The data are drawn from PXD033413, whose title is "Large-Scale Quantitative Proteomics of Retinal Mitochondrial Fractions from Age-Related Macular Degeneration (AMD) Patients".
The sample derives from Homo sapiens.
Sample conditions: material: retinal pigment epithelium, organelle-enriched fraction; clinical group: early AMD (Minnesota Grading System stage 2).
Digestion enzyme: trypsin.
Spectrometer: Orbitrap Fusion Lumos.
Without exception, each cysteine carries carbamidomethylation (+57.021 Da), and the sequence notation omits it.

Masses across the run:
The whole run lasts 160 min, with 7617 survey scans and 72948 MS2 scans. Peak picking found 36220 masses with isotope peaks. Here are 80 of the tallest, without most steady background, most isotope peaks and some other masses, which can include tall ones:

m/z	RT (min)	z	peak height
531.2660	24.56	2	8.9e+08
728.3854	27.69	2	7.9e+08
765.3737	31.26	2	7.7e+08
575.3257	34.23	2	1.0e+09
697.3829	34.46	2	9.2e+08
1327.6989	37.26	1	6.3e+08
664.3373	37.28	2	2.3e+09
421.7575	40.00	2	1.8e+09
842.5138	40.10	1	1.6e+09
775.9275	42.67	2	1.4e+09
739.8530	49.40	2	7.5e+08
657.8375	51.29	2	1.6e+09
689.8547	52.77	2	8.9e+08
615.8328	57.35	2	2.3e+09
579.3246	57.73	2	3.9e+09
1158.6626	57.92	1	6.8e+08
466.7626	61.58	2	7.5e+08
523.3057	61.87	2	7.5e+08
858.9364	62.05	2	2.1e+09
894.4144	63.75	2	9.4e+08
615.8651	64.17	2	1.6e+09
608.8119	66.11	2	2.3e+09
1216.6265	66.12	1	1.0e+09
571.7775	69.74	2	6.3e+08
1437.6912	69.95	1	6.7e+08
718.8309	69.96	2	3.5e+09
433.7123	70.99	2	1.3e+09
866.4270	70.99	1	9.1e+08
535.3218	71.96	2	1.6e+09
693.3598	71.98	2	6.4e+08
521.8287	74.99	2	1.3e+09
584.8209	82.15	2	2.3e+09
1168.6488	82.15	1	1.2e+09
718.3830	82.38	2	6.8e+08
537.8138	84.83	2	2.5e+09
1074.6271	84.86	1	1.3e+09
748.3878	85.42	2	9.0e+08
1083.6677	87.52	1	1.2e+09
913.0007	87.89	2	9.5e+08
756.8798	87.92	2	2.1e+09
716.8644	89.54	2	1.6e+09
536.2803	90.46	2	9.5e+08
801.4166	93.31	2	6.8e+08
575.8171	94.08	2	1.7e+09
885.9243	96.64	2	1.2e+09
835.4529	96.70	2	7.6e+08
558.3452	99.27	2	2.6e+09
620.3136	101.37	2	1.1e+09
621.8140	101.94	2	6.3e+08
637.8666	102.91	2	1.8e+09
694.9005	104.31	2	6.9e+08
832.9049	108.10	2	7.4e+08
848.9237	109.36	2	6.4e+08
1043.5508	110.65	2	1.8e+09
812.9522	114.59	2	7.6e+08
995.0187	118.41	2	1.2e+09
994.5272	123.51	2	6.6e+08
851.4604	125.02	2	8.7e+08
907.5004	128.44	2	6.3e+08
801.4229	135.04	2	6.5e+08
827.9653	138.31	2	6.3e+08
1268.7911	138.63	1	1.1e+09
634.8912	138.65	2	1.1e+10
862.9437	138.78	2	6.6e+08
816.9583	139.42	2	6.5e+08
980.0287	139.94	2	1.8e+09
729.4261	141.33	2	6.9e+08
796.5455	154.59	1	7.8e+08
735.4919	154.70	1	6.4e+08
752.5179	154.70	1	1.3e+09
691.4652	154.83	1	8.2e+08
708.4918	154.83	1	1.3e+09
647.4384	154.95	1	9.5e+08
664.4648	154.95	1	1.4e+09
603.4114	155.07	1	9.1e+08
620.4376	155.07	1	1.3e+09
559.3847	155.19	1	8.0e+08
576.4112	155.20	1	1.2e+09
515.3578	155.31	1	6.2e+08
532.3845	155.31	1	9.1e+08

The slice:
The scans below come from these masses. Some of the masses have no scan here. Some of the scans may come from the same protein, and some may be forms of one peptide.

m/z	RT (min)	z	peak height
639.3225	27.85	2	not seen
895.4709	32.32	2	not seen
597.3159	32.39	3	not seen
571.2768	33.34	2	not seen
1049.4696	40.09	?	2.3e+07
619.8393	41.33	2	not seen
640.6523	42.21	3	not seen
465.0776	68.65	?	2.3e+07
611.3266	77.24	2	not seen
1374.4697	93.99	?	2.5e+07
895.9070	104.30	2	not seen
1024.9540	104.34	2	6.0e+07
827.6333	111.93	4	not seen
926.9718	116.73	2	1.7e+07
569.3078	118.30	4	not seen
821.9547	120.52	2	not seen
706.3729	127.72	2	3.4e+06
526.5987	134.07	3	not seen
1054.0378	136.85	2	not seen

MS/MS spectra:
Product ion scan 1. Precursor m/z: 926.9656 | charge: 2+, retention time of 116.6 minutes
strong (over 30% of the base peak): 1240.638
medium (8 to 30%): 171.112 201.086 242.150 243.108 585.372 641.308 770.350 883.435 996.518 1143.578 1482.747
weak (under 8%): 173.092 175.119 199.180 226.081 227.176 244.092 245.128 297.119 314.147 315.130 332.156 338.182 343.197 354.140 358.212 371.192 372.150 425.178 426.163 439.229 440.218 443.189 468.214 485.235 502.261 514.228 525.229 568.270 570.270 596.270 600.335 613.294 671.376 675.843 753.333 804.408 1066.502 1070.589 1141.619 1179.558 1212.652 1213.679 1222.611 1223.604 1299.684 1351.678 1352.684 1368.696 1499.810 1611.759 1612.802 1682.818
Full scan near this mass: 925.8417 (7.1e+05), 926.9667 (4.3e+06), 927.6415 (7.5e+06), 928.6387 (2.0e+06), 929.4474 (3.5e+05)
Peak labels:
- y10, 1240.64
- y7, 883.44
- y6, 770.35
- y5, 641.31
- y8, 996.52
- b2, 171.11
- b3, 242.15
- y9, 1143.58
- y12, 1482.75
- internal-NQ, 243.11
- internal-AE, 201.09
- y11, 1368.70
- internal-EN-H2O, 226.08
- internal-AEN, 315.13
- b6, 613.29
- internal-AENQ, 443.19
- b4, 371.19
- y1, 175.12
- b6-NH3, 596.27
- y11-NH3 isotope, 1352.68
- b5, 485.24
- y3, 439.23
- internal-PFL, 358.21
- y11-NH3, 1351.68
- y4, 570.27
- y11-H2O++, 675.84
- internal-PF, 245.13
- y2, 338.18
- internal-ENQ, 372.15
- internal-ENQ-H2O, 354.14
- y10-NH3, 1223.60
- a4, 343.20
- internal-PFLIE, 600.34
- internal-AEN-H2O, 297.12
- internal-PFLIEA, 671.38
- y14, 1682.82
- internal-AE-CO, 173.09
- internal-EN, 244.09
First choice: AVAENQPFLIEAMTYR
Chance of being right: 99%
Lower-ranked matches: none close
Protein: 2-oxoisovalerate dehydrogenase subunit alpha, mitochondrial (BCKDHA, P12694)
Probable second peptide in the scan: ILQSLSAAQELDPLTVR (2+), giving b2 227.18, y5 585.37, y9 1070.59, y10 1141.62, y11 1212.65, y12 1299.68, y14 1499.81

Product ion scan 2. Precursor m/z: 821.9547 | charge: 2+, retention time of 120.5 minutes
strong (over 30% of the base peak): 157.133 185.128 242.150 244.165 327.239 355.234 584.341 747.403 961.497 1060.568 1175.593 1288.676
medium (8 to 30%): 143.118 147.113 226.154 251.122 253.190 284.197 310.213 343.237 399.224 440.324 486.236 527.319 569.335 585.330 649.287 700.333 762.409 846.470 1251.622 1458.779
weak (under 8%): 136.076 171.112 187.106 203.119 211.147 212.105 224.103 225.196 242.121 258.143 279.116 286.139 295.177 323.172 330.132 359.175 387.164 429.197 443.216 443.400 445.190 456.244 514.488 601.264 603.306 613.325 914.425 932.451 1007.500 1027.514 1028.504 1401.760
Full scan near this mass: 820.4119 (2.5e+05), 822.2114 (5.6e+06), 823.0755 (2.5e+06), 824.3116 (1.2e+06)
Peak labels:
- b3, 242.15
- y11, 1175.59
- y2, 244.17
- a2, 157.13
- y12, 1288.68
- y9, 961.50
- y6, 584.34
- b4, 355.23
- a4, 327.24
- y7, 747.40
- b2, 185.13
- y10, 1060.57
- y14, 1458.78
- y8, 846.47
- y5, 527.32
- internal-GLLD, 399.22
- internal-IGL, 284.20
- internal-IG-CO, 143.12
- y2-H2O, 226.15
- y3, 343.24
- y1, 147.11
- internal-IG, 171.11
- internal-DVDV, 429.20
- y13, 1401.76
- internal-LDVD, 443.22
- imm Y, 136.08
- internal-DVD, 330.13
- internal-SV, 187.11
First choice: AIGLLDVDVYGPSVPK
Chance of being right: 99%
Lower-ranked matches: none close
Protein: Iron-sulfur cluster transfer protein NUBPL (NUBPL, Q8TB37)

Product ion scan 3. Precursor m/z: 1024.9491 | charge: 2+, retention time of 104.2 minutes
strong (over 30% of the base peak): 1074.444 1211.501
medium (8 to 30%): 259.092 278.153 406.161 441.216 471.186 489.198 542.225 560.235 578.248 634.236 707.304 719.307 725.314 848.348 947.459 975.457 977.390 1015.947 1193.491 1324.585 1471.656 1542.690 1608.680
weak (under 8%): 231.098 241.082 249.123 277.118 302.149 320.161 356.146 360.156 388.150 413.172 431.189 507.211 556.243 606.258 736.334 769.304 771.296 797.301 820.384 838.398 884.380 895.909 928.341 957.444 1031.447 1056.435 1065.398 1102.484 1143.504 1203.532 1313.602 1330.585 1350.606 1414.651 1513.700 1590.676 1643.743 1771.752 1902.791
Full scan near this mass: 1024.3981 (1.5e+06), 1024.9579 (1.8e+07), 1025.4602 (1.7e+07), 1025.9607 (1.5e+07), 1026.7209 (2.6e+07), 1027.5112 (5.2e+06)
Peak labels:
- y8, 1074.44
- y9, 1211.50
- b8, 975.46
- b2, 259.09
- b13, 1608.68
- y11, 1471.66
- y10, 1324.59
- y3, 441.22
- y2, 278.15
- b5-H2O, 560.24
- y9-H2O, 1193.49
- b6, 725.31
- b5, 578.25
- y12, 1542.69
- internal-PEEYD, 634.24
- b4-H2O, 489.20
- b6-H2O, 707.30
- y6, 848.35
- b3, 406.16
- y5, 719.31
- precursor-H2O++, 1015.95
- y7, 977.39
- a8, 947.46
- b14, 1771.75
- y4, 556.24
- b7, 838.40
- b2-H2O, 241.08
- internal-PEEYDY, 797.30
- y14++, 895.91
- b8-H2O, 957.44
- y13, 1643.74
- b7-H2O, 820.38
- a2, 231.10
- b13-H2O, 1590.68
- internal-FTA, 320.16
- y9++, 606.26
- internal-PEE, 356.15
- b3-H2O, 388.15
- internal-FTA-H2O, 302.15
- b15, 1902.79
- b4, 507.21
- y8-H2O, 1056.44
- internal-FT, 249.12
- y11++, 736.33
- internal-EF, 277.12
- b11, 1330.59
First choice: EEFTAFLHPEEYDYMK
Chance of being right: 99%
Lower-ranked matches: none close
Protein: Calumenin (CALU, O43852)

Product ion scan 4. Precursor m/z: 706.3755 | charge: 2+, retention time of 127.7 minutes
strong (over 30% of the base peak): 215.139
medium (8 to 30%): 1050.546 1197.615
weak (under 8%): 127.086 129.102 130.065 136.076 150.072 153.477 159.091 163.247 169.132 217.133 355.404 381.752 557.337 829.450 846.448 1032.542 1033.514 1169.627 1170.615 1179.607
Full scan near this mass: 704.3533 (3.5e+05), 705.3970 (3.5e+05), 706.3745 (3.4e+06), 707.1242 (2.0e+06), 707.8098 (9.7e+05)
Peak labels:
- y2, 215.14
- b11, 1197.62
- b10, 1050.55
- b11-H2O, 1179.61
- a11, 1169.63
- b8, 846.45
- b10-H2O, 1032.54
- b10-NH3, 1033.51
First choice: KLDSLTTSFGFPV
Chance of being right: 90%
Lower-ranked matches: none close
Protein: Trifunctional enzyme subunit alpha, mitochondrial (HADHA, P40939)

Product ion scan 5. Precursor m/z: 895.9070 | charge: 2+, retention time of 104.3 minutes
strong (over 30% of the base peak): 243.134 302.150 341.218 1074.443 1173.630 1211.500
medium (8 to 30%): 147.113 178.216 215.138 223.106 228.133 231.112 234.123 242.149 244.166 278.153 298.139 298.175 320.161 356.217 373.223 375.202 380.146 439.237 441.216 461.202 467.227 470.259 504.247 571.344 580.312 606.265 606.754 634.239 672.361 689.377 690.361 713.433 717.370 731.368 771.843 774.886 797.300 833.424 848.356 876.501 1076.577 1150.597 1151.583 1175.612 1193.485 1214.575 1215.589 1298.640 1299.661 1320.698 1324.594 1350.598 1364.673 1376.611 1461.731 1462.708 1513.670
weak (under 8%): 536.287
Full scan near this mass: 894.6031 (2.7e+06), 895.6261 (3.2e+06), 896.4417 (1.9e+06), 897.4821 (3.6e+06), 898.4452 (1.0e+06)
Relative to scan 3, the neutral mass is about 258.08 Da lighter. The peaks in common include scan 3's y2, y3, y6, y8, y9 and y10. Shifted by that mass: that scan's b5 to 320.16 (b3 here), b6 to 467.23 (b4 here), b7 to 580.31 (b5 here), b8 to 717.37 (b6 here), b13 to 1350.60 (b11 here).
Peak labels:
- y8, 1074.44
- y9, 1211.50
- b3-H2O, 302.15
- b11, 1350.60
- b6, 717.37
- y1, 147.11
- y2, 278.15
- a6, 689.38
- b12, 1513.67
- y3, 441.22
- b3, 320.16
- y6, 848.36
- internal-PEEYD, 634.24
- b2-H2O, 231.11
- b4, 467.23
- y12++, 771.84
- y9-H2O, 1193.49
- a4, 439.24
- internal-PEEYDY, 797.30
- y10, 1324.59
- b5, 580.31
First choice: FTAFLHPEEYDYMK
Chance of being right: 99%
Lower-ranked matches: none close
Protein: Calumenin (CALU, O43852)

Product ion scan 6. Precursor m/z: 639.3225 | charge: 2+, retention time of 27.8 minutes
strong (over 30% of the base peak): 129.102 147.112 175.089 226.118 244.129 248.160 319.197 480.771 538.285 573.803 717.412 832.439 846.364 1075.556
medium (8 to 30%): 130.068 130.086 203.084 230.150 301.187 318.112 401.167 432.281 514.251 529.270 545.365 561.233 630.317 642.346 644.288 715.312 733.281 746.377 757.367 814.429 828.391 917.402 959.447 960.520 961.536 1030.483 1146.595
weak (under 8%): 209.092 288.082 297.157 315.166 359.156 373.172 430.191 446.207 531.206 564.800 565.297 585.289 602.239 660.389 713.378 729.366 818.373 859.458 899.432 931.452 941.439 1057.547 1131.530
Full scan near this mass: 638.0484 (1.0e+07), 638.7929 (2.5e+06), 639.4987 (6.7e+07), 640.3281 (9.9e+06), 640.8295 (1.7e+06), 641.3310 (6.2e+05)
Peak labels:
- y8, 832.44
- y1-H2O, 129.10
- y2, 248.16
- y3, 319.20
- b8, 846.36
- a2, 175.09
- y1, 147.11
- y7, 717.41
- y10, 1075.56
- y11++, 573.80
- y10++, 538.29
- y9++, 480.77
- internal-DK, 244.13
- b2, 203.08
- b5, 561.23
- b7, 733.28
- b9, 959.45
- y5, 545.37
- y1-NH3, 130.09
- y11, 1146.60
- b3, 318.11
- b10, 1030.48
- precursor-H2O++, 630.32
- y4, 432.28
- y2-H2O, 230.15
- internal-DGDL, 401.17
- y8-H2O, 814.43
- y3-H2O, 301.19
- a9, 931.45
- b4, 446.21
- internal-DKD, 359.16
- a8, 818.37
- b11, 1131.53
- y10-H2O, 1057.55
- internal-DGD, 288.08
- internal-ADK, 315.17
- y6, 660.39
- y11-H2O++ isotope, 565.30
- y11-H2O++, 564.80
- internal-ADKD, 430.19
- b9-H2O, 941.44
First choice: MADKDGDLIATK
Chance of being right: 99%
Lower-ranked matches: none close
Protein: Calumenin (CALU, O43852)

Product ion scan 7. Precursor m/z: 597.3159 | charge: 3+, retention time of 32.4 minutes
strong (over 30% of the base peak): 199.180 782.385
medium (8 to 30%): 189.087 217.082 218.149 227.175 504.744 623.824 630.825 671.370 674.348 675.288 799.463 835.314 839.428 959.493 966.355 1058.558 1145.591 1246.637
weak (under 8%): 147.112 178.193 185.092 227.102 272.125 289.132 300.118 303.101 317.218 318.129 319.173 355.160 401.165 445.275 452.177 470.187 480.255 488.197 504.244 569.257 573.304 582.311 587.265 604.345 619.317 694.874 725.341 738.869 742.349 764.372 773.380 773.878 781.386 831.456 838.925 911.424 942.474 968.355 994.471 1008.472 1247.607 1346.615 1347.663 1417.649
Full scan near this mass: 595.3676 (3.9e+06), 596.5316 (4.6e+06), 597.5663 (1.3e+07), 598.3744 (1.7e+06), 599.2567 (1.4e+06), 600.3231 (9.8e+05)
Peak labels:
- a2, 199.18
- y14++, 782.39
- y6, 671.37
- y8, 959.49
- b2, 227.18
- y12++, 674.35
- y10, 1145.59
- internal-SE, 217.08
- y2, 218.15
- y9, 1058.56
- y7, 799.46
- y11++, 623.82
- y15++ isotope, 839.43
- internal-TS, 189.09
- y11, 1246.64
- y14-NH3++, 773.88
- y1, 147.11
- y13++, 738.87
- y14-H2O++, 773.38
- y10++, 573.30
- internal-CK, 289.13
- internal-SET, 318.13
- y15++, 838.93
- y8-NH3, 942.47
- internal-PE, 227.10
- y3, 317.22
- internal-SET-H2O, 300.12
- y4, 445.28
- internal-PEQ, 355.16
- y8++, 480.26
First choice: LISETTSVCKPEQVAK
Chance of being right: 99%
Lower-ranked matches: none close
Protein: 3-ketodihydrosphingosine reductase (KDSR, Q06136)

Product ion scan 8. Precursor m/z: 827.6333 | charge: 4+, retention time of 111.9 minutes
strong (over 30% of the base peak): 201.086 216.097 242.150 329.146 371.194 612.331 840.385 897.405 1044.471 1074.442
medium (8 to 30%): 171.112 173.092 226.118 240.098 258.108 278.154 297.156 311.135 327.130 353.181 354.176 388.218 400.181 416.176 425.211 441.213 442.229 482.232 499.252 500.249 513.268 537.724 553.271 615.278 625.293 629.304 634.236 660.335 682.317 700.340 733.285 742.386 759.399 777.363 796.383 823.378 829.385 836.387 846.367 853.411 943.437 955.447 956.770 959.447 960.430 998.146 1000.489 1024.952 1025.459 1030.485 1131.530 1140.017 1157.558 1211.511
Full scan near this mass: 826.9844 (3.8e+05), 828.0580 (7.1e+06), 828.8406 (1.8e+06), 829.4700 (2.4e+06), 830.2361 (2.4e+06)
Against scan 3, this peptide measures about 1258.62 Da heavier. The peaks in common include that scan's y2, y3, y8 and y9.
Peak labels:
- y8, 1074.44
- b8, 846.37
- y16++ isotope, 1025.46
- b9, 959.45
- b21-NH3++, 1157.56
- y9, 1211.51
- y16++, 1024.95
- internal-PEEYD, 634.24
- b10, 1030.49
- internal-DKDG, 416.18
- y2, 278.15
- y15++, 960.43
- y3, 441.21
- y8++, 537.72
- b7, 733.29
- b11, 1131.53
- precursor-NH3++++, 823.38
First choice: MADKDGDLIATKEEFTAFLHPEEYDYMK
Chance of being right: 90%
Lower-ranked matches: none close
Protein: Calumenin (CALU, O43852)

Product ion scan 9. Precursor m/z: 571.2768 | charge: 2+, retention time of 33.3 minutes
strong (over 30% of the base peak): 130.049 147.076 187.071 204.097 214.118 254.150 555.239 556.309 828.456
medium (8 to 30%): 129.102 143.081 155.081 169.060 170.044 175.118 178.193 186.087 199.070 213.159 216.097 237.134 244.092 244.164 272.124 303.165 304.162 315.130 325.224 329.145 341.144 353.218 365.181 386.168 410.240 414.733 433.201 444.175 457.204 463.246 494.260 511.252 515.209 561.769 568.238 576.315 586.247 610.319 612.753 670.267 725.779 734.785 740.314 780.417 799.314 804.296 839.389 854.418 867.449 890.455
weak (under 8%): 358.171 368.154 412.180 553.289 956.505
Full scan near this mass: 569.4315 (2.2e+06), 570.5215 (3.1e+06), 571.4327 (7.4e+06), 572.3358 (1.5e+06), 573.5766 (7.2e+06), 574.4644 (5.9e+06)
Peak labels: no assignments
First choice: not identified

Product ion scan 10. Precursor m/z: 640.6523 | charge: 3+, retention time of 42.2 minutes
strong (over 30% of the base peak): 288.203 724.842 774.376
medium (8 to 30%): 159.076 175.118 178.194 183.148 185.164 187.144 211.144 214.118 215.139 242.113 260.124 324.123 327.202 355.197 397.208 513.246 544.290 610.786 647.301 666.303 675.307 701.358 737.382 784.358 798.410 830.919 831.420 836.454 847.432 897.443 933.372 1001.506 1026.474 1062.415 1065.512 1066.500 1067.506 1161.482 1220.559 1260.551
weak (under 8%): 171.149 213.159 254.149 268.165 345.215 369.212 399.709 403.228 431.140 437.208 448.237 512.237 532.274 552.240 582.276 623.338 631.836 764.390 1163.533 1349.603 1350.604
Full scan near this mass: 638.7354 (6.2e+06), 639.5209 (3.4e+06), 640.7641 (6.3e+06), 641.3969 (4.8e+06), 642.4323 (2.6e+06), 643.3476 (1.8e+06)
Peak labels:
- y2, 288.20
- y13++, 774.38
- y12++, 724.84
- b3, 260.12
- b3-H2O, 242.11
- internal-TI-CO, 187.14
- y8, 1026.47
- y6, 784.36
- y7, 897.44
- y11++, 675.31
- y10++, 610.79
- y1, 175.12
- b2, 159.08
- y5, 647.30
- b4-H2O, 355.20
- internal-IV-CO, 185.16
- y14++ isotope, 831.42
- internal-TI, 215.14
- y10, 1220.56
- y11-H2O++, 666.30
- y14++, 830.92
- y4, 532.27
- internal-IV, 213.16
- y9++, 582.28
- y9, 1163.53
- y11 isotope, 1350.60
- y11, 1349.60
- y3, 403.23
First choice: TGTIVVEGHELHDEDIR
Chance of being right: 99%
Lower-ranked matches: none close
Protein: Isoleucine--tRNA ligase, cytoplasmic (IARS1, P41252)

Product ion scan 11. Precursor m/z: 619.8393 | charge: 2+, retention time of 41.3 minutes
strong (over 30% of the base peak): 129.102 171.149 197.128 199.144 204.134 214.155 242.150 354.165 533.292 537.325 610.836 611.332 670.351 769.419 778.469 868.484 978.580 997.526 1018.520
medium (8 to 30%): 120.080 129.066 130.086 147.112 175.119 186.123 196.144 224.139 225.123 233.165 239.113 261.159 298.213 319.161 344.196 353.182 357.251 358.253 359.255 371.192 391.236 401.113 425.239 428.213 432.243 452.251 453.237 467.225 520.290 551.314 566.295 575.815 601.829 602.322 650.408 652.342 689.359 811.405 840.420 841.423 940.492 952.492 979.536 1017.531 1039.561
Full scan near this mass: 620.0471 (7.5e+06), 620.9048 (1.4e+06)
Peak labels:
- precursor-NH3++, 611.33
- y2, 204.13
- y9, 997.53
- precursor-H2O++, 610.84
- y6, 670.35
- y7, 769.42
- a2, 214.16
- y5, 533.29
- y1-H2O, 129.10
- internal-VV-CO, 171.15
- y8, 868.48
- b3-NH3, 354.17
- b9-NH3, 1018.52
- internal-VV, 199.14
- b2, 242.15
- y1, 147.11
- y6-H2O, 652.34
- b2-H2O, 224.14
- b2-NH3, 225.12
- y3, 319.16
- b3, 371.19
- b4-H2O, 452.25
- b4-NH3, 453.24
- internal-HTLD, 467.23
- y4, 432.24
- b5-H2O, 551.31
- b6-NH3, 689.36
- b9-H2O, 1017.53
- y1-NH3, 130.09
- y2-H2O, 186.12
- b3-H2O, 353.18
- internal-HT, 239.11
First choice: QLEVVHTLDGK
Chance of being right: 99%
Lower-ranked matches: none close
Protein: E3 UFM1-protein ligase 1 (UFL1, O94874)
Probable second peptide in the scan: LFTVQIPHKR (2+), giving y1 175.12, b2 261.16, y4 537.33, y5 650.41, y6 778.47, y8 978.58

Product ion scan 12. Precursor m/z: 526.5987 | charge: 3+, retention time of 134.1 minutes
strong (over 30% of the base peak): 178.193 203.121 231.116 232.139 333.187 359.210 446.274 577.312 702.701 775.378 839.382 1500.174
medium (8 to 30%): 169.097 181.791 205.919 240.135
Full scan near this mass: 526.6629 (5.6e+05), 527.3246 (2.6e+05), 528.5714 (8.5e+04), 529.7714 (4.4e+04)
Peak labels:
- a2, 203.12
- y3, 333.19
- y5, 577.31
- y7-CH4SO, 775.38
- y7, 839.38
- y4, 446.27
- b2, 231.12
- y2, 232.14
- internal-PA, 169.10
- internal-PAA, 240.14
First choice: MVGVPAALDM[+15.9949]MLTGR
Chance of being right: 90%
Lower-ranked matches: none close
Protein: Trifunctional enzyme subunit alpha, mitochondrial (HADHA, P40939)

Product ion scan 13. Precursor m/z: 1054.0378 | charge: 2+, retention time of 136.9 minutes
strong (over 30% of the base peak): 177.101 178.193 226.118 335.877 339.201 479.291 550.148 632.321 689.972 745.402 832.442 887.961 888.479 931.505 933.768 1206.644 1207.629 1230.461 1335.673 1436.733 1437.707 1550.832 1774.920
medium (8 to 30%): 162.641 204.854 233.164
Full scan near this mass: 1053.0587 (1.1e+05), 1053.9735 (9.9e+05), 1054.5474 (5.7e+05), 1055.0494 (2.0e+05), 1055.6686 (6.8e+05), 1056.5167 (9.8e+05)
Peak labels:
- internal-QP, 226.12
- y7, 832.44
- y12, 1436.73
- y10, 1206.64
- a2, 177.10
- y8, 931.51
- y15, 1774.92
- y15++, 887.96
- y11, 1335.67
- internal-PQL, 339.20
- y5, 632.32
- y6, 745.40
First choice: GFQPQLTEFQVSLQDLEK
Chance of being right: 90%
Lower-ranked matches: none close
Protein: Nuclease EXOG, mitochondrial (EXOG, Q9Y2C4)

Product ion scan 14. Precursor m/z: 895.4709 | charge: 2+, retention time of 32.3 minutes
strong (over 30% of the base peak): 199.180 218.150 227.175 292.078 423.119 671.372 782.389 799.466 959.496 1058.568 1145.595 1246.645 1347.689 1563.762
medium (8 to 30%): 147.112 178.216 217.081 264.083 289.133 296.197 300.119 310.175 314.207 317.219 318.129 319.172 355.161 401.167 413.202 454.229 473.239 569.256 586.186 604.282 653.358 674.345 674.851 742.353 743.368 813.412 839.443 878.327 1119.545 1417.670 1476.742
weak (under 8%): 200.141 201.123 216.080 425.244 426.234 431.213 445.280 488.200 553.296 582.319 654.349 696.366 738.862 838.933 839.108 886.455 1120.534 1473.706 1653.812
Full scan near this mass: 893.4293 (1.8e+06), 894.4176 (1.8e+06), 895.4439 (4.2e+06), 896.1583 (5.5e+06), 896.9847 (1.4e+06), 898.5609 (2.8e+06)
The same neutral mass as scan 7, in a different charge state and at about the same time. The peaks in common include scan 7's y8, y9, y10, y11, y12++, y13++, y14++ and y15++.
Peak labels:
- a2, 199.18
- y6, 671.37
- y8, 959.50
- y14, 1563.76
- y10, 1145.60
- y11, 1246.65
- b2, 227.18
- y14++, 782.39
- y7, 799.47
- y12, 1347.69
- y2, 218.15
- y9, 1058.57
- internal-PEQ, 355.16
- y1, 147.11
- internal-SE, 217.08
- internal-SET, 318.13
- b3, 314.21
- internal-CK, 289.13
- internal-PEQV, 454.23
- internal-SET-H2O, 300.12
- y12++ isotope, 674.85
- b15-H2O++, 813.41
- y3, 317.22
- y12++, 674.35
- b3-H2O, 296.20
- y13, 1476.74
- y6-H2O, 653.36
- y4, 445.28
- internal-ISET, 431.21
- y2-H2O, 200.14
- y15++, 838.93
- b4-H2O, 425.24
- b13, 1473.71
- y6-NH3, 654.35
- precursor-H2O++, 886.46
- y2-NH3, 201.12
- y13++, 738.86
First choice: LISETTSVCKPEQVAK
Chance of being right: 99%
Lower-ranked matches: none close
Protein: 3-ketodihydrosphingosine reductase (KDSR, Q06136)

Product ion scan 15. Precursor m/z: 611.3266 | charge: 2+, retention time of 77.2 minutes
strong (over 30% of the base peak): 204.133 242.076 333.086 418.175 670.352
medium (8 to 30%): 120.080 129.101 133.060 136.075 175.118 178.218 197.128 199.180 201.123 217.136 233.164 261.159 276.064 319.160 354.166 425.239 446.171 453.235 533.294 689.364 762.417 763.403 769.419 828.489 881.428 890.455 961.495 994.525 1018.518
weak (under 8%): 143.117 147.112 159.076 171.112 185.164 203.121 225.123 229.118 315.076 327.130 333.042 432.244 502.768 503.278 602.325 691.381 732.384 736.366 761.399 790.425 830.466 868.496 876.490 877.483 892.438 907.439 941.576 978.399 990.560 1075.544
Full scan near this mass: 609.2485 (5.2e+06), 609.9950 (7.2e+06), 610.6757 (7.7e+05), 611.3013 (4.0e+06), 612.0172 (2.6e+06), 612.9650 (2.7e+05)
Relative to scan 11, this peptide measures about 17.03 Da lighter. The peaks in common include that scan's y1, y2, y3, y4, y5, y6, y7 and y8. Moved by the same mass: that scan's b2 to 225.12, b3 to 354.17.
Peak labels:
- y2, 204.13
- y6, 670.35
- b3, 354.17
- y7, 769.42
- b9, 1018.52
- y5, 533.29
- y1-H2O, 129.10
- b4, 453.24
- a2, 197.13
- a4, 425.24
- y3, 319.16
- b6, 689.36
- y1, 147.11
- b2, 225.12
- y8, 868.50
- precursor-H2O++, 602.33
- y4, 432.24
- b10, 1075.54
First choice: [-17.0265]-QLEVVHTLDGK
Chance of being right: 99%
Lower-ranked matches: none close
Protein: E3 UFM1-protein ligase 1 (UFL1, O94874)

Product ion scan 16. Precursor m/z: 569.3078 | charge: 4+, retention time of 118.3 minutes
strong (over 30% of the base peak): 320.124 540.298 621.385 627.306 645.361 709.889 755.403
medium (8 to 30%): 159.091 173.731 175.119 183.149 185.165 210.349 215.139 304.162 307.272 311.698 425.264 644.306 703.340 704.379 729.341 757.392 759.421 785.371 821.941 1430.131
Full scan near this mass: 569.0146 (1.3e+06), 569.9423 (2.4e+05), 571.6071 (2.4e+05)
Peak labels:
- y12++, 645.36
- y5, 627.31
- y13++, 709.89
- y6, 755.40
- y10++, 540.30
- b6, 644.31
- b7, 757.39
- y14++, 759.42
- y1, 175.12
- y2, 304.16
First choice: MGLVDQLVEPLGPGLKPPEER
Chance of being right: 90%
Lower-ranked matches: none close
Protein: Trifunctional enzyme subunit alpha, mitochondrial (HADHA, P40939)

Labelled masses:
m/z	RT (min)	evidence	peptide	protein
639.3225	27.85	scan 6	MADKDGDLIATK	CALU
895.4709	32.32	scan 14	LISETTSVCKPEQVAK	KDSR
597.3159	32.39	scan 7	LISETTSVCKPEQVAK	KDSR
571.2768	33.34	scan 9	unassigned	-
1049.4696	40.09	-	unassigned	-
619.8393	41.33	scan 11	QLEVVHTLDGK	UFL1
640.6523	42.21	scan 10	TGTIVVEGHELHDEDIR	IARS1
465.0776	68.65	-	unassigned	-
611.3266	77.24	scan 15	[-17.0265]-QLEVVHTLDGK	UFL1
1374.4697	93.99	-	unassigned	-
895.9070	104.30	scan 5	FTAFLHPEEYDYMK	CALU
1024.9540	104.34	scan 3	EEFTAFLHPEEYDYMK	CALU
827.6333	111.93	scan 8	MADKDGDLIATKEEFTAFLHPEEYDYMK	CALU
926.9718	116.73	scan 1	AVAENQPFLIEAMTYR	BCKDHA
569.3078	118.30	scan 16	MGLVDQLVEPLGPGLKPPEER	HADHA
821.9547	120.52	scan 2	AIGLLDVDVYGPSVPK	NUBPL
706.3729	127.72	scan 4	KLDSLTTSFGFPV	HADHA
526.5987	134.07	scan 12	MVGVPAALDM[+15.9949]MLTGR	HADHA
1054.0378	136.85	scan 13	GFQPQLTEFQVSLQDLEK	EXOG

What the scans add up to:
- Scans 3, 5, 6 and 8: 4 peptides of Calumenin (CALU, O43852). These scans cover residues 162-189 of its 315 residues.
- Scans 4, 12 and 16: 3 peptides of Trifunctional enzyme subunit alpha, mitochondrial (HADHA, P40939). These scans cover residues 191-205, 215-235 and 570-582 of its 763 residues.